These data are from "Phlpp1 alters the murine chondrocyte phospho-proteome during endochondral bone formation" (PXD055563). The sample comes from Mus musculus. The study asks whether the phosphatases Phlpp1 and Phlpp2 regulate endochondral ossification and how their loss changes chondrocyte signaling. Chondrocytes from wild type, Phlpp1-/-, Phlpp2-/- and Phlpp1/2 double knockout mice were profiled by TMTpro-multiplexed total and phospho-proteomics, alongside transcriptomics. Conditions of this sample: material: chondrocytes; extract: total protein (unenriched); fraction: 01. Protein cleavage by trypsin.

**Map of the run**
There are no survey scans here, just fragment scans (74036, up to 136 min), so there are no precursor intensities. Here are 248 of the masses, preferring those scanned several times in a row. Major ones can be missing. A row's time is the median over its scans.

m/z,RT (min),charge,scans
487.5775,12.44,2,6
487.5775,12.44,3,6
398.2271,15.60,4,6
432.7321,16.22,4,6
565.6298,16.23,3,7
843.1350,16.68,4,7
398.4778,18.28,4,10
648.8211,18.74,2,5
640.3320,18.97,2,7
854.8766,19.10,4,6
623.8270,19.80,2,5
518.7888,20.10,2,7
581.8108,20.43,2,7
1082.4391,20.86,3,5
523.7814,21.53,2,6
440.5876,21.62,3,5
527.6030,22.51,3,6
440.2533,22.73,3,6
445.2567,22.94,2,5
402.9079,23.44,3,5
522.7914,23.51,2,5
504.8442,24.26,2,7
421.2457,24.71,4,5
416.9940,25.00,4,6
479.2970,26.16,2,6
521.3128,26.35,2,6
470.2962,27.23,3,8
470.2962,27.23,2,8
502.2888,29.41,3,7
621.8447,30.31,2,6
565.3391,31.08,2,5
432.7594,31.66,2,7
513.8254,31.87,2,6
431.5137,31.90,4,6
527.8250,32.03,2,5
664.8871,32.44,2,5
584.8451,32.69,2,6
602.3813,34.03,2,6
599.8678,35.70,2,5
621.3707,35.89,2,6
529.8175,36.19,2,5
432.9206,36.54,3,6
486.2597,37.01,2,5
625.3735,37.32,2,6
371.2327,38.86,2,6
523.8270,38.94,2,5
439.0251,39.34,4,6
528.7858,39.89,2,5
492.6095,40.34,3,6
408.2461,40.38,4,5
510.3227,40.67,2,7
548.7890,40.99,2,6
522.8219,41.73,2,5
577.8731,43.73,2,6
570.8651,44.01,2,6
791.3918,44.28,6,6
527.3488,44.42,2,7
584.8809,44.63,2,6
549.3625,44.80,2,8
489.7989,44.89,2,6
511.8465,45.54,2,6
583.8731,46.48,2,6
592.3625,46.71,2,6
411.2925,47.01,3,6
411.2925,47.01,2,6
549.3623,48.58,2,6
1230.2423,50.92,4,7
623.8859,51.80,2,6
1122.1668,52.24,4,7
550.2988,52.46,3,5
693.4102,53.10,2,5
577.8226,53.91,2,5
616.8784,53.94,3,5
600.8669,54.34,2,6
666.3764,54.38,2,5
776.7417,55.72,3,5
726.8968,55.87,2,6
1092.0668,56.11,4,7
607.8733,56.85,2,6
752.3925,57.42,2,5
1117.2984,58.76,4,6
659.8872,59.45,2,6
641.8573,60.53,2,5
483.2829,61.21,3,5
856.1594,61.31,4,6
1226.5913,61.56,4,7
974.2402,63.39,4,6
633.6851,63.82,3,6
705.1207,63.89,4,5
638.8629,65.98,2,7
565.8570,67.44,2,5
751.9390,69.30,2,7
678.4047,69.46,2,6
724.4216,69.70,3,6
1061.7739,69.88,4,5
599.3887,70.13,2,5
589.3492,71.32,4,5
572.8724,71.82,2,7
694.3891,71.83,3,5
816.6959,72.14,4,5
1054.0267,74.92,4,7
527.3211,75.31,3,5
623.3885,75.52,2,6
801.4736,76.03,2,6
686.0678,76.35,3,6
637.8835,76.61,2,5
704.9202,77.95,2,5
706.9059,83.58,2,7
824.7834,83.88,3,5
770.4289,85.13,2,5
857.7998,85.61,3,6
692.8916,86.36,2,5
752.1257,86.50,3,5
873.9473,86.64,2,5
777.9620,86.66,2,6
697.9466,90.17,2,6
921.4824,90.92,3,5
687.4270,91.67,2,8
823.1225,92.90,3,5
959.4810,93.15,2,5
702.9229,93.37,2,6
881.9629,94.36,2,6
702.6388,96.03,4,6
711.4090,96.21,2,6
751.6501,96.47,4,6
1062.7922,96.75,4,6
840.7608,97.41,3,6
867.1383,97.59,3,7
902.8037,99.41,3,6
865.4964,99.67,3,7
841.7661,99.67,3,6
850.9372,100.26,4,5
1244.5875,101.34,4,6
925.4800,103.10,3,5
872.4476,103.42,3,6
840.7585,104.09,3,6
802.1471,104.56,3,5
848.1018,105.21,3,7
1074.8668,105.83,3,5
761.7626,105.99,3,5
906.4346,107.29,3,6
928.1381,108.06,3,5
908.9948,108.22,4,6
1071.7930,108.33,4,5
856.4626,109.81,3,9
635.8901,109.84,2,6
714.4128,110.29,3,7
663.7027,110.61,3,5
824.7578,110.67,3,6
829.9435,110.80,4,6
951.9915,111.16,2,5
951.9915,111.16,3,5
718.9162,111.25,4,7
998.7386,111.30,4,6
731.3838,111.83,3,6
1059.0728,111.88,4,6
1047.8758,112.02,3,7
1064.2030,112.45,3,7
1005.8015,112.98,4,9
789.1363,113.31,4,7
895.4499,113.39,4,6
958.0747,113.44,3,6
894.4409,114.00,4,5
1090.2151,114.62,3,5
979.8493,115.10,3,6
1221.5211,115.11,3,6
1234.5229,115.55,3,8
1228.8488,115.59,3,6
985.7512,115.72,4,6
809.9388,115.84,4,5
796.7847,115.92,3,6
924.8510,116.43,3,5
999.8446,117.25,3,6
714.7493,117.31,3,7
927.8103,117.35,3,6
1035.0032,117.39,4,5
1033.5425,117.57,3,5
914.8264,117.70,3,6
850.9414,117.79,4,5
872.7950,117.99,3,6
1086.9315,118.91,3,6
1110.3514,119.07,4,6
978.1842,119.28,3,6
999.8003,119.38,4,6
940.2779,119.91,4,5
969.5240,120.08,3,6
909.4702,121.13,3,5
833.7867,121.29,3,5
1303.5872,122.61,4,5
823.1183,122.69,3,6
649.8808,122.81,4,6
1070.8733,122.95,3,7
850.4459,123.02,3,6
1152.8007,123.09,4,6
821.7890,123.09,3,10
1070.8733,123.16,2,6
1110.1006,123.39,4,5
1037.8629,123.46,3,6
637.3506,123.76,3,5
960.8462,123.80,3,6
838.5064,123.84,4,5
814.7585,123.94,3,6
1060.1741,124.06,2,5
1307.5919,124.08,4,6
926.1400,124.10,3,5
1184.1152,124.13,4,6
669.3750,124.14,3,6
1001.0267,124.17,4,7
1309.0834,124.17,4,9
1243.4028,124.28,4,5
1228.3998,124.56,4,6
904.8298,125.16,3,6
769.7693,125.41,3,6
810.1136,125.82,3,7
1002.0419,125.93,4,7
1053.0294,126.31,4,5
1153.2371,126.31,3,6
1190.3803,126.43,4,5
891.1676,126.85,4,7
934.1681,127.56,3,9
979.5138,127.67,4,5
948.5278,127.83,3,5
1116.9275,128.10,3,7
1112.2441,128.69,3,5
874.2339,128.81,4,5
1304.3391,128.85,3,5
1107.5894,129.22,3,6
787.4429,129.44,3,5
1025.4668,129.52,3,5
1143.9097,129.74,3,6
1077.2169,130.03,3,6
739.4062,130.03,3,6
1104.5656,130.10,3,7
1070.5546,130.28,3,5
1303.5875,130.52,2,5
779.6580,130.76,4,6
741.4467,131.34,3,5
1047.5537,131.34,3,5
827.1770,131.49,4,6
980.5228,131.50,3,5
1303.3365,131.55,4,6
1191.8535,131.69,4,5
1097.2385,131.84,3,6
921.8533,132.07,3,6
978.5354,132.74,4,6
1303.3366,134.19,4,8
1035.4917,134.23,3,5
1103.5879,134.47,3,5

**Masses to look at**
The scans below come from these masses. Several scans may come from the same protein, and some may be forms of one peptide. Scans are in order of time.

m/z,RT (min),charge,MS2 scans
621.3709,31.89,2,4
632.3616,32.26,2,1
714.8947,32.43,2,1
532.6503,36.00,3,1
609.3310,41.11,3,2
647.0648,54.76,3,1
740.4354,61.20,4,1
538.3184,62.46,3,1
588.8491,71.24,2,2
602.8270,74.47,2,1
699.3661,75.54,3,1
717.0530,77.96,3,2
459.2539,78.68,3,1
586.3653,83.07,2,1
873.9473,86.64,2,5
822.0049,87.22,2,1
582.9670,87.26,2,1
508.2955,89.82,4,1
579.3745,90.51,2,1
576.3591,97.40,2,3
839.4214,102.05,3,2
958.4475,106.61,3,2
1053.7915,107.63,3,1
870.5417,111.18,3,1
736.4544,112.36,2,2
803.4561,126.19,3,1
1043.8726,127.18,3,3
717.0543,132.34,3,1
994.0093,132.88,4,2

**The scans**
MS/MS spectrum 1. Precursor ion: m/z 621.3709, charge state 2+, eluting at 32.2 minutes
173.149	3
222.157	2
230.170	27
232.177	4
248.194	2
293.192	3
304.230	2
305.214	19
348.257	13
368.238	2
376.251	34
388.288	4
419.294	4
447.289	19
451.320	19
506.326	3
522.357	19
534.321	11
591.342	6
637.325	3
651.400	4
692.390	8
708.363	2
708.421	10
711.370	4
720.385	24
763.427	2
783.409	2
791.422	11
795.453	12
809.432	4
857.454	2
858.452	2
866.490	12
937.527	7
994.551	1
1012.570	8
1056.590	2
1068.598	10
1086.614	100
Matched peaks: 451.320 (y(1)) | 522.357 (y(2)) | 651.400 (y(3)) | 708.421 (y(4)) | 795.453 (y(5)) | 866.490 (y(6)) | 376.251 (b(1)) | 447.289 (b(2)) | 534.321 (b(3)) | 591.342 (b(4)) | 720.385 (b(5)) | 791.422 (b(6)) | 348.257 (a(1)) | 419.294 (a(2)) | 506.326 (a(3)) | 692.390 (a(5)) | 763.427 (a(6)) | 305.214 (intact tag)
First choice: [TMTpro]-AASGEAK[TMTpro]
Match confidence: probable, 85%
Close rivals: something unlisted - outside chance, 15%

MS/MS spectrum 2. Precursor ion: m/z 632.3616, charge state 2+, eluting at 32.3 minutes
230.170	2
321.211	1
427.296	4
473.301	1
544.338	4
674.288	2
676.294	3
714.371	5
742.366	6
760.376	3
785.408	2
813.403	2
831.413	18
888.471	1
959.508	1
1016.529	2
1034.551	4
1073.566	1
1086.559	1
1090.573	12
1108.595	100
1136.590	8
Matched peaks: 888.471 (y(6)) | 813.403 (b(6)) | 785.408 (a(6))
First choice: [TMTpro]-AASAEGK[TMTpro] with a sodium ion in place of a proton (+21.982 Da) (unlocalised)
Match confidence: uncertain, 40%
Close rivals: something unlisted - uncertain, 60%
From: Histone acetyltransferase KAT6A (Kat6a, Q8BZ21), if the peptide is right

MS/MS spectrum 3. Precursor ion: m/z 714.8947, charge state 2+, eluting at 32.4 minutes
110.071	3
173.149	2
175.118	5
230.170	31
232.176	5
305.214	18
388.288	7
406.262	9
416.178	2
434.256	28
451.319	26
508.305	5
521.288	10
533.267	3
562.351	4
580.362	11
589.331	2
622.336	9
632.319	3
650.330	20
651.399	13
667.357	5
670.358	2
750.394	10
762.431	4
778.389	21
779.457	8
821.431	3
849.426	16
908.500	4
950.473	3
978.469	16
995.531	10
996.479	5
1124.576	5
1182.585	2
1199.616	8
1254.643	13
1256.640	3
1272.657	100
Matched peaks: 451.319 (y(1)) | 580.362 (y(2)) | 651.399 (y(3)) | 779.457 (y(4)) | 908.500 (y(5)) | 995.531 (y(6)) | 434.256 (b(1)) | 521.288 (b(2)) | 650.330 (b(3)) | 778.389 (b(4)) | 849.426 (b(5)) | 978.469 (b(6)) | 562.351 (y(2)-H2O) | 762.431 (y(4)-NH3) | 632.319 (b(3)-H2O) | 406.262 (a(1)) | 622.336 (a(3)) | 750.394 (a(4)) | 821.431 (a(5)) | 950.473 (a(6)) | 416.178 (int(SEQA)) | 305.214 (intact tag)
First choice: [TMTpro]-ESEQAEK[TMTpro]
Match confidence: secure, 99%
From: Dedicator of cytokinesis protein 8 (Dock8, Q8C147)

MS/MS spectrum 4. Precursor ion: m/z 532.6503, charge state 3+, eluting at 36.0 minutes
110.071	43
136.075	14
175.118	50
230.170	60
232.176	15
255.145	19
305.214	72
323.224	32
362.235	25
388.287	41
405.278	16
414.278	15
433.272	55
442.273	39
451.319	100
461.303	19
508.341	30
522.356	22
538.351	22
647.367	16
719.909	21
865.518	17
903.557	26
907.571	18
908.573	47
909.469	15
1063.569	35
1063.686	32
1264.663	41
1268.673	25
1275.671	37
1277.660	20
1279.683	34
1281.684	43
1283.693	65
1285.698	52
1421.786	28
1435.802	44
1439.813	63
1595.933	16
Matched peaks: 175.118 (y(1)) | 433.272 (b(1)) | 405.278 (a(1)) | 1595.933 (p) | 305.214 (intact tag)
First choice: [TMTpro]-QLQEEGK[TMTpro]R
Match confidence: uncertain, 60%
Close rivals: something unlisted - uncertain, 40%
From: Copper-transporting ATPase 1 (Atp7a, Q64430), if the peptide is right

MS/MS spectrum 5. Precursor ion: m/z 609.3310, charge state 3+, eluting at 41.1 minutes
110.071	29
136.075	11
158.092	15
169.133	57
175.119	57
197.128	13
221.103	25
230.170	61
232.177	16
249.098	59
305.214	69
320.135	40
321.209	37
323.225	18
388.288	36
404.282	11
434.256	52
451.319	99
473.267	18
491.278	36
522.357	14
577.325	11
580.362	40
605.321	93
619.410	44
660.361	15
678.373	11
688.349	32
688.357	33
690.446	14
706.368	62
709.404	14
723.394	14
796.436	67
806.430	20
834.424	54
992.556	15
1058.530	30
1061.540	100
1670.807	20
Matched peaks: 451.319 (y(1)) | 580.362 (y(2)) | 709.404 (y(3)) | 796.436 (y(4)) | 992.556 (y(6)) | 434.256 (b(1)) | 491.278 (b(2)) | 605.321 (b(3)) | 706.368 (b(4)) | 834.424 (b(5)) | 473.267 (b(2)-H2O) | 688.357 (b(4)-H2O) | 577.325 (a(3)) | 678.373 (a(4)) | 806.430 (a(5)) | 169.133 (int(PV-CO)) | 197.128 (int(PV)) | 305.214 (intact tag)
First choice: [TMTpro]-EGNTQPVSEEK[TMTpro]
Match confidence: secure, 99%
From: ATPase family gene 2 protein homolog A (Afg2a, Q3UMC0)

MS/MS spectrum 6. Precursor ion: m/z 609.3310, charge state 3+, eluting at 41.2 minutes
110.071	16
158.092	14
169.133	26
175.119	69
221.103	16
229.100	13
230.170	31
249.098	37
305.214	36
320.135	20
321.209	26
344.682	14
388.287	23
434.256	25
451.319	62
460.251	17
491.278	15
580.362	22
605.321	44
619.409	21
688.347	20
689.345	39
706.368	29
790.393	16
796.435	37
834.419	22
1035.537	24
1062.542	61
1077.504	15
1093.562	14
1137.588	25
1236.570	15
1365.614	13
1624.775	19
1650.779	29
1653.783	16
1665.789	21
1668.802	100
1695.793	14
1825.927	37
Same precursor as scan 5 and at about the same time. Shared peaks include that scan's b(1), b(2), b(3), b(4), b(5), y(1), y(2) and y(4).
Matched peaks: 451.319 (y(1)) | 580.362 (y(2)) | 796.435 (y(4)) | 434.256 (b(1)) | 491.278 (b(2)) | 605.321 (b(3)) | 706.368 (b(4)) | 834.419 (b(5)) | 689.345 (b(4)-NH3) | 305.214 (intact tag)
First choice: [TMTpro]-EGNTQPVSEEK[TMTpro]
Match confidence: secure, 99%
From: ATPase family gene 2 protein homolog A (Afg2a, Q3UMC0)

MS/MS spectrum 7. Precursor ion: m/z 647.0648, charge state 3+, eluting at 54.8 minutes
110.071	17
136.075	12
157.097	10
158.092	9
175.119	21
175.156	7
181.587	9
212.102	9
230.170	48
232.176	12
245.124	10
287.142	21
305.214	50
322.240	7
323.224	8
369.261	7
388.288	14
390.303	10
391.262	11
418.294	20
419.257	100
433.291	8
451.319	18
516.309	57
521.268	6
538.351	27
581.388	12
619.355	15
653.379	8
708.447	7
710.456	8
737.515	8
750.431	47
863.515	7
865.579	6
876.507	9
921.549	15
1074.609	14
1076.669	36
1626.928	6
Matched peaks: 451.319 (y(1)) | 538.351 (y(2)) | 653.379 (y(3)) | 750.431 (y(4)) | 863.515 (y(5)) | 1074.609 (y(7)) | 737.515 (b(1)) | 369.261 (b(1)++) | 865.579 (b(2)) | 433.291 (b(2)++) | 1076.669 (b(4)) | 305.214 (intact tag)
First choice: [TMTpro]-K[TMTpro]QPNLPDSK[TMTpro]
Match confidence: secure, 99%
From: ATPase family gene 2 protein homolog A (Afg2a, Q3UMC0)

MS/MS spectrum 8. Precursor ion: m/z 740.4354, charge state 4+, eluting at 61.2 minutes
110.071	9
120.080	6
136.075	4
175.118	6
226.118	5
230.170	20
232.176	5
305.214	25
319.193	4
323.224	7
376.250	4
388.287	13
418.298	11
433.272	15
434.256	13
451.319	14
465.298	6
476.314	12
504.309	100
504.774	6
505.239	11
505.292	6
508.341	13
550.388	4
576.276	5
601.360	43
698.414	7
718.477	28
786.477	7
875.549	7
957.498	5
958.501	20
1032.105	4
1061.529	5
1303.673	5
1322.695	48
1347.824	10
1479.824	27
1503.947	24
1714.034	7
Matched peaks: 451.319 (y(1)) | 508.341 (y(2)) | 718.477 (y(4)) | 1503.947 (y(8)) | 376.250 (b(1)) | 433.272 (b(2)) | 504.309 (b(3)) | 601.360 (b(4)) | 698.414 (b(5)) | 476.314 (a(3)) | 226.118 (int(PQ)) | 786.477 (int(PQQK[TMTpro])) | 305.214 (intact tag)
First choice: [TMTpro]-AGAPPPSGSAVSTAPQQK[TMTpro]PIGK[TMTpro]
Match confidence: probable, 90%
From: SRSF protein kinase 2 (Srpk2, O54781)

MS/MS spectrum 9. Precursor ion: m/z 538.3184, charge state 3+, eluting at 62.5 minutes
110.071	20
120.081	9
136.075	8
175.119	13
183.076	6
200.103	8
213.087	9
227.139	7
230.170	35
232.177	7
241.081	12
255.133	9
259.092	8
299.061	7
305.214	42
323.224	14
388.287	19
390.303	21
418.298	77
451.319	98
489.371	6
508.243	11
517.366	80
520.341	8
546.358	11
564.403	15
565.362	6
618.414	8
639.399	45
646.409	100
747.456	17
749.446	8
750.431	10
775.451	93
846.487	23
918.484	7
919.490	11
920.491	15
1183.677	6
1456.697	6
Matched peaks: 451.319 (y(1)) | 639.399 (y(3)) | 418.298 (b(1)) | 517.366 (b(2)) | 646.409 (b(3)) | 775.451 (b(4)) | 846.487 (b(5)) | 520.341 (y(2)-H2O) | 749.446 (y(4)-H2O) | 750.431 (y(4)-NH3) | 390.303 (a(1)) | 489.371 (a(2)) | 618.414 (a(3)) | 747.456 (a(4)) | 200.103 (int(AQ)) | 241.081 (int(EE-H2O)) | 259.092 (int(EE)) | 305.214 (intact tag)
First choice: [TMTpro]-LVEEAQTSK[TMTpro]
Match confidence: secure, 99%
From: Copper-transporting ATPase 1 (Atp7a, Q64430)

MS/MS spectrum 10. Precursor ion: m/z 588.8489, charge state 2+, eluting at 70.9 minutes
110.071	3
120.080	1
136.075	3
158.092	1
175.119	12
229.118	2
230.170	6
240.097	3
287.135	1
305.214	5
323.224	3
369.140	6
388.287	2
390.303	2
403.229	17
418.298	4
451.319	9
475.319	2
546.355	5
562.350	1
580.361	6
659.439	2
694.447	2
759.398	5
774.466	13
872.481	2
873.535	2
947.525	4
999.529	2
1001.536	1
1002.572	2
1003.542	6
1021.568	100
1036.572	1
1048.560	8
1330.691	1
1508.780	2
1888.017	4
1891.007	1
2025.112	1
Matched peaks: 175.119 (y(1)) | 403.229 (y(3)) | 759.398 (y(7)) | 418.298 (b(1)) | 475.319 (b(2)) | 546.355 (b(3)) | 659.439 (b(4)) | 774.466 (b(5)) | 873.535 (b(6)) | 1002.572 (b(7)) | 158.092 (y(1)-NH3) | 287.135 (y(2)-NH3) | 390.303 (a(1)) | 305.214 (intact tag)
First choice: [TMTpro]-LGAIDVER
Match confidence: secure, 99%
From: Copper-transporting ATPase 1 (Atp7a, Q64430)

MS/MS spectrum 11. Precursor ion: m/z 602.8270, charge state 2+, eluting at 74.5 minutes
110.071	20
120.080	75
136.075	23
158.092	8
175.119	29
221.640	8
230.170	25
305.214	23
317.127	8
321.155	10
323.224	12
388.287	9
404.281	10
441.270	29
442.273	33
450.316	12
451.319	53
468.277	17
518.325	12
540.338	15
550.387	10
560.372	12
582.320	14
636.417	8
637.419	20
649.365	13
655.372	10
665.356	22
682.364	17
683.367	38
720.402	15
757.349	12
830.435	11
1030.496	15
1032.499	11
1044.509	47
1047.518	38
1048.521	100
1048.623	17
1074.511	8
Matched peaks: 175.119 (y(1)) | 404.281 (b(1)) | 518.325 (b(2)) | 649.365 (b(3)) | 720.402 (b(4)) | 158.092 (y(1)-NH3) | 321.155 (y(2)-NH3) | 317.127 (int(NMA)) | 120.080 (F immonium) | 136.075 (Y immonium) | 305.214 (intact tag)
First choice: [TMTpro]-VNMAFYR
Match confidence: secure, 98%
From: Lysyl oxidase homolog 3 (Loxl3, Q9Z175)
Another precursor seems to contribute: [TMTpro]-YGGTFQNVSVK[TMTpro] [z=3] - 451.319 (y(1)) | 550.387 (y(2)) | 582.320 (b(3)) | 637.419 (y(3)) | 683.367 (b(4)) | 830.435 (b(5))

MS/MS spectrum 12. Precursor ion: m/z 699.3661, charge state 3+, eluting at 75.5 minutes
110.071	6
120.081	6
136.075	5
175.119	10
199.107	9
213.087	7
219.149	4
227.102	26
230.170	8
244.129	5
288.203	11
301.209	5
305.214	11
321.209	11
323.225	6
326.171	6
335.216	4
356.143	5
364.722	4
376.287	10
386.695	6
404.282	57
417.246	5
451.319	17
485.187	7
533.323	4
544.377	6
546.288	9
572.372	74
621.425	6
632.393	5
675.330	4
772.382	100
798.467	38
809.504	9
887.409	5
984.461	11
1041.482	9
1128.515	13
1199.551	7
Matched peaks: 175.119 (y(1)) | 288.203 (y(2)) | 417.246 (y(3)) | 546.288 (y(4)) | 675.330 (y(5)) | 772.382 (y(6)) | 386.695 (y(6)++) | 887.409 (y(7)) | 984.461 (y(8)) | 1041.482 (y(9)) | 1128.515 (y(10)) | 1199.551 (y(11)) | 404.282 (b(1)) | 572.372 (b(3)) | 798.467 (b(5)) | 376.287 (a(1)) | 544.377 (a(3)) | 199.107 (int(PE-CO)) | 213.087 (int(PD)) | 227.102 (int(PE)) | 326.171 (int(PEV)) | 356.143 (int(PEE)) | 485.187 (int(PEEE)) | 305.214 (intact tag)
First choice: [TMTpro]-VPAPEVASGPDPEEEIR
Match confidence: secure, 99%
From: KN motif and ankyrin repeat domain-containing protein 2 (Kank2, Q8BX02)

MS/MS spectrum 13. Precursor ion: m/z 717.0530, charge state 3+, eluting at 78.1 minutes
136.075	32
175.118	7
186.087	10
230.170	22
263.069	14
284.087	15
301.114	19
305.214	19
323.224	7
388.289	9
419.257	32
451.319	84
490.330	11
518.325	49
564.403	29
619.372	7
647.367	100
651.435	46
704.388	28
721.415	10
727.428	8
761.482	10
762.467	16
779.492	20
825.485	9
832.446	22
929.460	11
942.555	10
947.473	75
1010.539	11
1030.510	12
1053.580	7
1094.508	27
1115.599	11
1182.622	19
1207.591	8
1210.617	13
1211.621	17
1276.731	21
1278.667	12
Matched peaks: 451.319 (y(1)) | 564.403 (y(2)) | 651.435 (y(3)) | 779.492 (y(4)) | 942.555 (y(5)) | 419.257 (b(1)) | 518.325 (b(2)) | 647.367 (b(3)) | 704.388 (b(4)) | 832.446 (b(5)) | 947.473 (b(6)) | 1094.508 (b(7)) | 1207.591 (b(8)) | 761.482 (y(4)-H2O) | 762.467 (y(4)-NH3) | 929.460 (b(6)-H2O) | 1030.510 (b(7)-CH4SO) | 490.330 (a(2)) | 619.372 (a(3)) | 186.087 (int(GQ)) | 263.069 (int(DM[Oxidation])) | 301.114 (int(GQD)) | 136.075 (Y immonium) | 305.214 (intact tag)
First choice: [TMTpro]-NVEGQDM[Oxidation]LYQSLK[TMTpro]
Match confidence: secure, 99%
From: AP-1 complex subunit beta-1 (Ap1b1, O35643) (or a close relative)

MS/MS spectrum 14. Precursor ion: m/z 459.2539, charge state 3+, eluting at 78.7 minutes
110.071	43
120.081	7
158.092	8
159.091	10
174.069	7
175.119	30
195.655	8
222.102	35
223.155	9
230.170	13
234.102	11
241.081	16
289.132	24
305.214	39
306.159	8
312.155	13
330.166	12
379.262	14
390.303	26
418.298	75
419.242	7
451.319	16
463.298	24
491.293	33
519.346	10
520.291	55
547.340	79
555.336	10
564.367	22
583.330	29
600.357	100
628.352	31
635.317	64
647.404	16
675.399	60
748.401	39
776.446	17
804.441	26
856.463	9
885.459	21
Matched peaks: 175.119 (y(1)) | 306.159 (y(2)) | 419.242 (y(3)) | 520.291 (y(4)) | 635.317 (y(5)) | 748.401 (y(6)) | 885.459 (y(7)) | 491.293 (b(1)) | 628.352 (b(2)) | 856.463 (b(4)) | 158.092 (y(1)-NH3) | 289.132 (y(2)-NH3) | 463.298 (a(1)) | 600.357 (a(2)) | 312.155 (int(IDT-H2O)) | 330.166 (int(IDT)) | 110.071 (H immonium) | 159.091 (W immonium) | 305.214 (intact tag)
First choice: [TMTpro]-WHIDTIMR
Match confidence: secure, 99%
From: AP-1 complex subunit gamma-1 (Ap1g1, P22892)

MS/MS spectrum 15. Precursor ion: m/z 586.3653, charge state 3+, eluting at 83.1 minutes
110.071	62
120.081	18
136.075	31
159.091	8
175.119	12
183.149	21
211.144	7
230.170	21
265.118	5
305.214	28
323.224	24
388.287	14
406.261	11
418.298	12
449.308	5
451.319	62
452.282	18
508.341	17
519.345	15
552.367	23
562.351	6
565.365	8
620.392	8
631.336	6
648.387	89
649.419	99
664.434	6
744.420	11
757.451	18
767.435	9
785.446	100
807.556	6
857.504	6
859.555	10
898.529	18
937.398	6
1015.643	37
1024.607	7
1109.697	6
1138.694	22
Matched peaks: 451.319 (y(1)) | 552.367 (y(2)) | 649.419 (y(3)) | 859.555 (y(5)) | 1109.697 (y(7)) | 406.261 (b(1)) | 519.345 (b(2)) | 648.387 (b(3)) | 785.446 (b(4)) | 898.529 (b(5)) | 767.435 (b(4)-H2O) | 620.392 (a(3)) | 757.451 (a(4)) | 183.149 (int(LP-CO)) | 211.144 (int(LP)) | 110.071 (H immonium) | 305.214 (intact tag)
First choice: [TMTpro]-TLEHLPIPTK[TMTpro]
Match confidence: secure, 99%
From: Histone-lysine N-methyltransferase SETD2 (Setd2, E9Q5F9)

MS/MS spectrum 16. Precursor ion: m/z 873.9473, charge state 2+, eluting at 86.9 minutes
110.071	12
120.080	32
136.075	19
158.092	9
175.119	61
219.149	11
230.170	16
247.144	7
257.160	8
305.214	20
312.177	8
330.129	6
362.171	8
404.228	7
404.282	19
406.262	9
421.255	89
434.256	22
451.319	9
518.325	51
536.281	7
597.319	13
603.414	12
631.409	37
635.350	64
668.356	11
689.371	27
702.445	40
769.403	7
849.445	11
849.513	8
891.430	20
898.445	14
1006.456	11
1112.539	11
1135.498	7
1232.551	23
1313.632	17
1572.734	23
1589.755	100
Matched peaks: 175.119 (y(1)) | 421.255 (y(3)) | 536.281 (y(4)) | 635.350 (y(5)) | 849.445 (y(7)) | 1313.632 (y(11)) | 434.256 (b(1)) | 597.319 (b(2)) | 668.356 (b(3)) | 769.403 (b(4)) | 898.445 (b(5)) | 1112.539 (b(7)) | 158.092 (y(1)-NH3) | 257.160 (y(2)-NH3) | 404.228 (y(3)-NH3) | 406.262 (a(1)) | 219.149 (int(FV-CO)) | 247.144 (int(FV)) | 330.129 (int(DVD)) | 362.171 (int(VDF)) | 120.080 (F immonium) | 136.075 (Y immonium) | 305.214 (intact tag)
First choice: [TMTpro]-EYATEVDVDFVR
Match confidence: secure, 99%
From: AP-1 complex subunit beta-1 (Ap1b1, O35643) (or a close relative)

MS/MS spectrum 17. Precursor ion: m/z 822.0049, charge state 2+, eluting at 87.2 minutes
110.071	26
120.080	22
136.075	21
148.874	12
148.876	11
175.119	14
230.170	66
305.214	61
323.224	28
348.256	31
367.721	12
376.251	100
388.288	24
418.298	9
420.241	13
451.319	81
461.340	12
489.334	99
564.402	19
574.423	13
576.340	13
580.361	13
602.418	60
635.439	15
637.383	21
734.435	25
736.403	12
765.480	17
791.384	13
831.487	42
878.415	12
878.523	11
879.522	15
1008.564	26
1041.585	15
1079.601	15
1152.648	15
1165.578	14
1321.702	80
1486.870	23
Matched peaks: 451.319 (y(1)) | 564.402 (y(2)) | 635.439 (y(3)) | 1041.585 (y(7)) | 376.251 (b(1)) | 489.334 (b(2)) | 602.418 (b(3)) | 1008.564 (b(7)) | 1079.601 (b(8)) | 765.480 (y(4)-NH3) | 348.256 (a(1)) | 461.340 (a(2)) | 574.423 (a(3)) | 120.080 (F immonium) | 305.214 (intact tag)
First choice: [TMTpro]-ALIDSGFAIK[TMTpro]
Match confidence: secure, 99%
From: Tudor domain-containing protein 1 (Tdrd1, Q99MV1)

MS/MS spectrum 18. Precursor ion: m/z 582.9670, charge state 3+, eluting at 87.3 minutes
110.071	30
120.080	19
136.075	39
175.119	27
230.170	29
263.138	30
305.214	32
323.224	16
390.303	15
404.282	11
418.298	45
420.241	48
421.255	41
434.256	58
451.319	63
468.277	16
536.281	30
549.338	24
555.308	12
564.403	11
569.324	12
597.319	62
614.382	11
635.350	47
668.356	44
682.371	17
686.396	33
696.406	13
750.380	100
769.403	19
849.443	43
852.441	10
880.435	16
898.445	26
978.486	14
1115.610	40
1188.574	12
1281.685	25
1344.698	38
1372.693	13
Same neutral mass as scan 16, in a different charge state and at about the same time. The peaks in common include that scan's b(3), b(4), b(5), y(1), y(3), y(4), y(5) and y(7).
Matched peaks: 175.119 (y(1)) | 421.255 (y(3)) | 536.281 (y(4)) | 635.350 (y(5)) | 750.380 (y(6)) | 849.443 (y(7)) | 978.486 (y(8)) | 434.256 (b(1)) | 597.319 (b(2)) | 668.356 (b(3)) | 769.403 (b(4)) | 898.445 (b(5)) | 880.435 (b(5)-H2O) | 569.324 (a(2)) | 120.080 (F immonium) | 136.075 (Y immonium) | 305.214 (intact tag)
First choice: [TMTpro]-EYATEVDVDFVR
Match confidence: secure, 99%
From: AP-1 complex subunit beta-1 (Ap1b1, O35643) (or a close relative)

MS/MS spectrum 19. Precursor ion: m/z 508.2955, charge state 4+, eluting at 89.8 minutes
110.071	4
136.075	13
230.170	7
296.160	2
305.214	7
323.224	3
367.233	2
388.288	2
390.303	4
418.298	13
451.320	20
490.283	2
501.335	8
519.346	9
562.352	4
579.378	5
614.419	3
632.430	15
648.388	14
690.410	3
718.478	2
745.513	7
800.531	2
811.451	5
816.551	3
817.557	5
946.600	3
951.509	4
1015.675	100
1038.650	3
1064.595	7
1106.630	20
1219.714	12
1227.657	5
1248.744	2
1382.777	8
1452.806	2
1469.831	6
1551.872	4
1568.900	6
Matched peaks: 451.320 (y(1)) | 817.557 (y(4)) | 946.600 (y(5)) | 1106.630 (y(6)) | 1219.714 (y(7)) | 1382.777 (y(8)) | 418.298 (b(1)) | 519.346 (b(2)) | 648.388 (b(3)) | 811.451 (b(4)) | 800.531 (y(4)-NH3) | 501.335 (b(2)-H2O) | 390.303 (a(1)) | 136.075 (Y immonium) | 305.214 (intact tag)
First choice: [TMTpro]-ITEYLC[Carbamidomethyl]EPLRK[TMTpro]
Match confidence: secure, 99%
From: AP-1 complex subunit beta-1 (Ap1b1, O35643) (or a close relative)

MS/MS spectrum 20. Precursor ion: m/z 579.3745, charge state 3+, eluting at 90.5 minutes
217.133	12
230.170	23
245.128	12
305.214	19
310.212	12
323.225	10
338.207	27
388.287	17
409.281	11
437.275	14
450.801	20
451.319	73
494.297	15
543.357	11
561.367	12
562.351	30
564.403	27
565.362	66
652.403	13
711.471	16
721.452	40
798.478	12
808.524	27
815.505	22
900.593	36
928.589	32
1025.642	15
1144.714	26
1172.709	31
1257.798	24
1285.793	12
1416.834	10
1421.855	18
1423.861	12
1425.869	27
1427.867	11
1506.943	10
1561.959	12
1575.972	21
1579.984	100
Matched peaks: 451.319 (y(1)) | 564.403 (y(2)) | 711.471 (y(3)) | 808.524 (y(4)) | 815.505 (b(5)) | 928.589 (b(6)) | 1025.642 (b(7)) | 1172.709 (b(8)) | 1285.793 (b(9)) | 1257.798 (y(9)-H2O) | 543.357 (b(2)-NH3) | 798.478 (b(5)-NH3) | 900.593 (a(6)) | 1144.714 (a(8)) | 305.214 (intact tag)
First choice: [TMTpro]-RVPTGLPFIK[TMTpro]
Match confidence: secure, 99%
From: Protein-S-isoprenylcysteine O-methyltransferase (Icmt, Q9EQK7)

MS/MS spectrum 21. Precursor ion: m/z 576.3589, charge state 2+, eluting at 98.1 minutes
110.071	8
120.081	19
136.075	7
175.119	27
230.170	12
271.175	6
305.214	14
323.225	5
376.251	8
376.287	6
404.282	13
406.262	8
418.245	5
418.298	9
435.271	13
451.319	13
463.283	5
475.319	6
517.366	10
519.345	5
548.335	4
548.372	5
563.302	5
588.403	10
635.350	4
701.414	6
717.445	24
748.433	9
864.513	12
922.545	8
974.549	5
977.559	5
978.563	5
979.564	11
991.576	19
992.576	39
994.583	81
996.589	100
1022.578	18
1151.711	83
Matched peaks: 175.119 (y(1)) | 435.271 (y(3)) | 635.350 (y(5)) | 748.433 (y(6)) | 404.282 (b(1)) | 517.366 (b(2)) | 588.403 (b(3)) | 717.445 (b(4)) | 864.513 (b(5)) | 271.175 (y(2)-NH3) | 418.245 (y(3)-NH3) | 376.287 (a(1)) | 1151.711 (p) | 120.081 (F immonium) | 305.214 (intact tag)
First choice: [TMTpro]-VIAEFIR
Match confidence: secure, 99%
From: Copper-transporting ATPase 1 (Atp7a, Q64430)

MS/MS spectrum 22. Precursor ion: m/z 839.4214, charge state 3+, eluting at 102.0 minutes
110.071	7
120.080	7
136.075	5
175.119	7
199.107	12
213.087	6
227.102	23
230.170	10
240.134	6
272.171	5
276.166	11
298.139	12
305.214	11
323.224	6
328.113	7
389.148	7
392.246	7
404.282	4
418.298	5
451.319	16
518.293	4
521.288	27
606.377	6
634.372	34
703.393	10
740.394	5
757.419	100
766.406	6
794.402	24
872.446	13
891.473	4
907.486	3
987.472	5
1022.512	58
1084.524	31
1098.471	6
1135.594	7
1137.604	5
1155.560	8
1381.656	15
Matched peaks: 175.119 (y(1)) | 276.166 (y(2)) | 518.293 (y(4)) | 757.419 (y(7)) | 872.446 (y(8)) | 987.472 (y(9)) | 1084.524 (y(10)) | 1155.560 (y(11)) | 1381.656 (y(13)) | 392.246 (b(1)) | 521.288 (b(2)) | 634.372 (b(3)) | 794.402 (b(4)) | 907.486 (b(5)) | 1022.512 (b(6)) | 1135.594 (b(7)) | 740.394 (y(7)-NH3) | 606.377 (a(3)) | 766.406 (a(4)) | 199.107 (int(PE-CO)) | 213.087 (int(PD)) | 227.102 (int(PE)) | 240.134 (int(PAA)) | 298.139 (int(PEA)) | 328.113 (int(PDD)) | 389.148 (int(C[Carbamidomethyl]LD)) | 305.214 (intact tag)
First choice: [TMTpro]-SELC[Carbamidomethyl]LDLPEAPDDPAALETR
Match confidence: secure, 99%
From: KN motif and ankyrin repeat domain-containing protein 2 (Kank2, Q8BX02)

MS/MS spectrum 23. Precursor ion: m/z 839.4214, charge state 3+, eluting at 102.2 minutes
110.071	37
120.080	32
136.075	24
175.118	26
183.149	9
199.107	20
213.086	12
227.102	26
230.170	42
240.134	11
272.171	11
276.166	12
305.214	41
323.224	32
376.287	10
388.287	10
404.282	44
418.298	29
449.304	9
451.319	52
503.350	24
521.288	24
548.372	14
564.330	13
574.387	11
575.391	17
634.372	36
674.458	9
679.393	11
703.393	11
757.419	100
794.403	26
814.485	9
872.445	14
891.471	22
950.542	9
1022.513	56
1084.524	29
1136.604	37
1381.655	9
Same precursor as scan 22 and at about the same time. Recurring here: scan 22's b(4), b(6), y(1), y(2), y(7), y(8), y(10) and y(13).
Matched peaks: 175.118 (y(1)) | 276.166 (y(2)) | 757.419 (y(7)) | 872.445 (y(8)) | 1084.524 (y(10)) | 1381.655 (y(13)) | 521.288 (b(2)) | 634.372 (b(3)) | 794.403 (b(4)) | 1022.513 (b(6)) | 240.134 (int(PAA)) | 305.214 (intact tag)
First choice: [TMTpro]-SELC[Carbamidomethyl]LDLPEAPDDPAALETR
Match confidence: secure, 99%
From: KN motif and ankyrin repeat domain-containing protein 2 (Kank2, Q8BX02)

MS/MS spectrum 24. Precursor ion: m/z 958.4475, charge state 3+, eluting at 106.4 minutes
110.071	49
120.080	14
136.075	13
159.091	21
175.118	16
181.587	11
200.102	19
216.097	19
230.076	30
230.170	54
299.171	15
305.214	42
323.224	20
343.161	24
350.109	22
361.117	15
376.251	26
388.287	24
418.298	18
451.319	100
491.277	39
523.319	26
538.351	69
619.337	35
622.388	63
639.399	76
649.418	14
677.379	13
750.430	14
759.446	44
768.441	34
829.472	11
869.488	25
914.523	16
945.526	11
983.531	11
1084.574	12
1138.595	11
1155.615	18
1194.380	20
Matched peaks: 451.319 (y(1)) | 538.351 (y(2)) | 639.399 (y(3)) | 768.441 (y(4)) | 869.488 (y(5)) | 983.531 (y(6)) | 1084.574 (y(7)) | 1155.615 (y(8)) | 230.076 (b(2)) | 1194.380 (b(11)) | 750.430 (y(4)-H2O) | 1138.595 (y(8)-NH3) | 619.337 (y(9)-NH3++) | 200.102 (int(AQ)) | 216.097 (int(TN)) | 299.171 (int(AQV)) | 343.161 (int(NDI)) | 361.117 (int(MND)) | 305.214 (intact tag)
First choice: NDDDSSEAMNDILAQVATNTETSK[TMTpro]
Match confidence: probable, 90%
From: AP-1 complex subunit gamma-1 (Ap1g1, P22892)

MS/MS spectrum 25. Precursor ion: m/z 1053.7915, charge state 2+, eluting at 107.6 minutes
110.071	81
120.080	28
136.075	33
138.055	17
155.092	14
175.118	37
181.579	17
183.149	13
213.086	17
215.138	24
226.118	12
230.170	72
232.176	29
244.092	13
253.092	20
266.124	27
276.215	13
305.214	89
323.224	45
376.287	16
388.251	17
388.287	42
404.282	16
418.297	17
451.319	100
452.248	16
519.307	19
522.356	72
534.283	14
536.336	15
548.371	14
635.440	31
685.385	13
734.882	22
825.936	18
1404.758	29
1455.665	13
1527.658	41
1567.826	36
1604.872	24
Matched peaks: no ion series assigned
First choice: no reliable match

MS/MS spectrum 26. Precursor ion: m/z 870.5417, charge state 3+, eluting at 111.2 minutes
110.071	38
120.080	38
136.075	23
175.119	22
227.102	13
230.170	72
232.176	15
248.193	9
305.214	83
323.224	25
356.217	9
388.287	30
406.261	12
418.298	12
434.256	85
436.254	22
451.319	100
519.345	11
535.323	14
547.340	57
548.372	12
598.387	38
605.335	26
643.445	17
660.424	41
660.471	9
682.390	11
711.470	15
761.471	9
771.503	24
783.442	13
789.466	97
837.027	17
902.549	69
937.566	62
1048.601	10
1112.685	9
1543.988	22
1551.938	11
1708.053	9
Matched peaks: 451.319 (y(1)) | 598.387 (y(2)) | 711.470 (y(3)) | 937.566 (y(5)) | 1708.053 (y(9)) | 434.256 (b(1)) | 547.340 (b(2)) | 660.424 (b(3)) | 789.466 (b(4)) | 902.549 (b(5)) | 1112.685 (b(7)) | 837.027 (b(9)++) | 1048.601 (y(6)-NH3) | 406.261 (a(1)) | 519.345 (a(2)) | 761.471 (a(4)) | 227.102 (int(PE)) | 356.217 (int(IIE)) | 643.445 (int(PLK[TMTpro])) | 771.503 (int(PLK[TMTpro]Q)) | 120.080 (F immonium) | 305.214 (intact tag)
First choice: [TMTpro]-EIIELPLK[TMTpro]QPELFK[TMTpro]
Match confidence: secure, 99%
From: ATPase family gene 2 protein homolog A (Afg2a, Q3UMC0)

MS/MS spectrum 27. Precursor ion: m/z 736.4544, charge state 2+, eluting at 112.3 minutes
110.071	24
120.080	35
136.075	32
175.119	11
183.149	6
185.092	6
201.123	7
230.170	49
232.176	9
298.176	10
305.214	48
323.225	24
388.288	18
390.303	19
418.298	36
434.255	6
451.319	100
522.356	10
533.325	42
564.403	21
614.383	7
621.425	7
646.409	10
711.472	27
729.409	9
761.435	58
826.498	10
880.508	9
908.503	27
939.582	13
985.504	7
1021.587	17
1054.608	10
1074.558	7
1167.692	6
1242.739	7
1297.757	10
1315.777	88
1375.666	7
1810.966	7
Matched peaks: 451.319 (y(1)) | 564.403 (y(2)) | 711.472 (y(3)) | 826.498 (y(4)) | 939.582 (y(5)) | 1054.608 (y(6)) | 418.298 (b(1)) | 533.325 (b(2)) | 646.409 (b(3)) | 761.435 (b(4)) | 908.503 (b(5)) | 1021.587 (b(6)) | 390.303 (a(1)) | 880.508 (a(5)) | 120.080 (F immonium) | 305.214 (intact tag)
First choice: [TMTpro]-LDLDFLK[TMTpro]
Match confidence: secure, 99%
From: KN motif and ankyrin repeat domain-containing protein 2 (Kank2, Q8BX02) (or a close relative)

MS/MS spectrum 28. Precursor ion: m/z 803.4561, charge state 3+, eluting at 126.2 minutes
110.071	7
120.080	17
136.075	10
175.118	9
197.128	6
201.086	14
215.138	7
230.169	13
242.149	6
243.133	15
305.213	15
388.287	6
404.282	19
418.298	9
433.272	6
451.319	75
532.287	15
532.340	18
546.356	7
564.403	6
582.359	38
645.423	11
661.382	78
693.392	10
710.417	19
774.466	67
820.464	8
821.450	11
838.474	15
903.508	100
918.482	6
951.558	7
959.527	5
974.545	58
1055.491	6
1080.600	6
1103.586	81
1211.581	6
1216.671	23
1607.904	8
Matched peaks: no ion series assigned
First choice: not identified

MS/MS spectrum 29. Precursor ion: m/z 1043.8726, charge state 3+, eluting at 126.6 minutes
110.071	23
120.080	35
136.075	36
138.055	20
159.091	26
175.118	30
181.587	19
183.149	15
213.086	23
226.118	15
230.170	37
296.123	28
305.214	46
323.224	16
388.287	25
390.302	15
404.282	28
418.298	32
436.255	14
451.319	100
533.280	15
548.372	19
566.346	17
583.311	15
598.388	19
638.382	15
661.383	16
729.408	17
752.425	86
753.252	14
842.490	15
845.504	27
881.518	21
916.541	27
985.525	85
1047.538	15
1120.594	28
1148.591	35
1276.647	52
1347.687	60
Matched peaks: no ion series assigned
First choice: unassigned

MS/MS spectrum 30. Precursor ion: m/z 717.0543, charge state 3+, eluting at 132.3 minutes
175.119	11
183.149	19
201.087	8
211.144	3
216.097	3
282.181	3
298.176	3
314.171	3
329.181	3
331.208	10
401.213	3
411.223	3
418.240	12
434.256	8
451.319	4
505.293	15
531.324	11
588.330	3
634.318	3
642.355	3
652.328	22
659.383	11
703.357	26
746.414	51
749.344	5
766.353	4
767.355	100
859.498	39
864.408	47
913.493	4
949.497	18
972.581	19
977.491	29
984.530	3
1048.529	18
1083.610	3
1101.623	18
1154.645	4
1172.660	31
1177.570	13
Matched peaks: 175.119 (y(1)) | 331.208 (y(3)) | 418.240 (y(4)) | 531.324 (y(5)) | 659.383 (y(6)) | 746.414 (y(7)) | 859.498 (y(8)) | 972.581 (y(9)) | 1101.623 (y(10)) | 1172.660 (y(11)) | 434.256 (b(1)) | 505.293 (b(2)) | 652.328 (b(3)) | 767.355 (b(4)) | 864.408 (b(5)) | 977.491 (b(6)) | 1048.529 (b(7)) | 1177.570 (b(8)) | 401.213 (y(4)-NH3) | 642.355 (y(6)-NH3) | 1083.610 (y(10)-H2O) | 1154.645 (y(11)-H2O) | 588.330 (b(3)-CH4SO) | 634.318 (b(3)-H2O) | 703.357 (b(4)-CH4SO) | 749.344 (b(4)-H2O) | 913.493 (b(6)-CH4SO) | 984.530 (b(7)-CH4SO) | 949.497 (a(6)) | 183.149 (int(PI-CO)) | 201.087 (int(AE)) | 211.144 (int(PI)) | 216.097 (int(SQ)) | 282.181 (int(PIA)) | 314.171 (int(IAE)) | 329.181 (int(LSQ)) | 411.223 (int(PIAE))
First choice: [TMTpro]-EAM[Oxidation]DPIAELLSQLSGVR
Match confidence: secure, 99%
From: E3 ubiquitin-protein ligase KCMF1 (Kcmf1, Q80UY2)

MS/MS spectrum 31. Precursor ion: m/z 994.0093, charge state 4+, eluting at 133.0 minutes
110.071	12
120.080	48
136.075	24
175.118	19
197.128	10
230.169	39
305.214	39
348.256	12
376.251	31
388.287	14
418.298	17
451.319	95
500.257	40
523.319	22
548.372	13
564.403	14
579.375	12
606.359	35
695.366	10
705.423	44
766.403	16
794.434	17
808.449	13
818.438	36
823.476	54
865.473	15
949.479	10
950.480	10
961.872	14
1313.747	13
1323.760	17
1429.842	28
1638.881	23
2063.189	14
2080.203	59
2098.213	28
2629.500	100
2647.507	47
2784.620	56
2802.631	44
Matched peaks: no ion series assigned
First choice: unknown

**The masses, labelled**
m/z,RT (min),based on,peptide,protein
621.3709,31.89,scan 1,[TMTpro]-AASGEAK[TMTpro],-
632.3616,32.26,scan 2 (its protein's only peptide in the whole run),"[TMTpro]-AASAEGK[TMTpro] and a sodium ion in place of a proton (+21.982 Da), position not fixed by the fragments (only a guess)","Kat6a, if the peptide is right (rests on one peptide)"
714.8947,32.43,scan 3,[TMTpro]-ESEQAEK[TMTpro],Dock8
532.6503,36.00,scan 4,[TMTpro]-QLQEEGK[TMTpro]R (uncertain),"Atp7a, if the peptide is right"
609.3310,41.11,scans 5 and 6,[TMTpro]-EGNTQPVSEEK[TMTpro],Afg2a
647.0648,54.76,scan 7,[TMTpro]-K[TMTpro]QPNLPDSK[TMTpro],Afg2a
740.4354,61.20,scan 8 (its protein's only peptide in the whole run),[TMTpro]-AGAPPPSGSAVSTAPQQK[TMTpro]PIGK[TMTpro],Srpk2 (rests on one peptide)
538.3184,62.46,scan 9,[TMTpro]-LVEEAQTSK[TMTpro],Atp7a
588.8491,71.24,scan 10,[TMTpro]-LGAIDVER,Atp7a
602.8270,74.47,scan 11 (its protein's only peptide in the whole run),[TMTpro]-VNMAFYR,Loxl3 (rests on one peptide)
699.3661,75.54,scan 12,[TMTpro]-VPAPEVASGPDPEEEIR,Kank2
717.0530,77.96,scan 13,[TMTpro]-NVEGQDM[Oxidation]LYQSLK[TMTpro],Ap1b1 (or a close relative)
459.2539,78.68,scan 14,[TMTpro]-WHIDTIMR,Ap1g1
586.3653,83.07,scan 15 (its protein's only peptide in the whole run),[TMTpro]-TLEHLPIPTK[TMTpro],Setd2 (rests on one peptide)
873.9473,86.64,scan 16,[TMTpro]-EYATEVDVDFVR,Ap1b1 (or a close relative)
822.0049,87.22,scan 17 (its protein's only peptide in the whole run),[TMTpro]-ALIDSGFAIK[TMTpro],Tdrd1 (rests on one peptide)
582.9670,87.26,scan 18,[TMTpro]-EYATEVDVDFVR,Ap1b1 (or a close relative)
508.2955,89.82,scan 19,[TMTpro]-ITEYLC[Carbamidomethyl]EPLRK[TMTpro],Ap1b1 (or a close relative)
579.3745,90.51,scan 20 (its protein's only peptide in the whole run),[TMTpro]-RVPTGLPFIK[TMTpro],Icmt (rests on one peptide)
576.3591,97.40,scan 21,[TMTpro]-VIAEFIR,Atp7a
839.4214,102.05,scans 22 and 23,[TMTpro]-SELC[Carbamidomethyl]LDLPEAPDDPAALETR,Kank2
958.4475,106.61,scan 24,NDDDSSEAMNDILAQVATNTETSK[TMTpro],Ap1g1
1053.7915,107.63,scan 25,unlabelled,-
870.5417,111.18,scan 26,[TMTpro]-EIIELPLK[TMTpro]QPELFK[TMTpro],Afg2a
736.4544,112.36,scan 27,[TMTpro]-LDLDFLK[TMTpro],Kank2 (or a close relative)
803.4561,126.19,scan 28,unlabelled,-
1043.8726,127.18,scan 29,unlabelled,-
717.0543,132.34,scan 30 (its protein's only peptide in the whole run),[TMTpro]-EAM[Oxidation]DPIAELLSQLSGVR,Kcmf1 (rests on one peptide)
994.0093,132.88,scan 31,unlabelled,-

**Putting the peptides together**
- Scans 5, 6, 7 and 26: 3 peptides of ATPase family gene 2 protein homolog A (Afg2a, Q3UMC0). These scans cover residues 297-307, 367-380 and 582-590 of its 893 residues.
- Scans 9, 10 and 21: 3 peptides of Copper-transporting ATPase 1 (Atp7a, Q64430). These scans cover residues 247-254, 532-538 and 910-918 of its 1491 residues. Scan 4 may belong here too.
- Scans 12, 22, 23 and 27: 3 peptides of KN motif and ankyrin repeat domain-containing protein 2 (Kank2, Q8BX02). These scans cover residues 42-48, 248-267 and 563-579 of its 843 residues. 1 of the peptides could also come from a close relative.
- Scans 13, 16, 18 and 19: 3 peptides of AP-1 complex subunit beta-1 (Ap1b1, O35643). These scans cover residues 118-128, 360-371 and 886-898 of its 943 residues. Each could also come from a close relative.
- Scans 14 and 24: 2 peptides of AP-1 complex subunit gamma-1 (Ap1g1, P22892). These scans cover residues 259-282 and 417-424 of its 822 residues.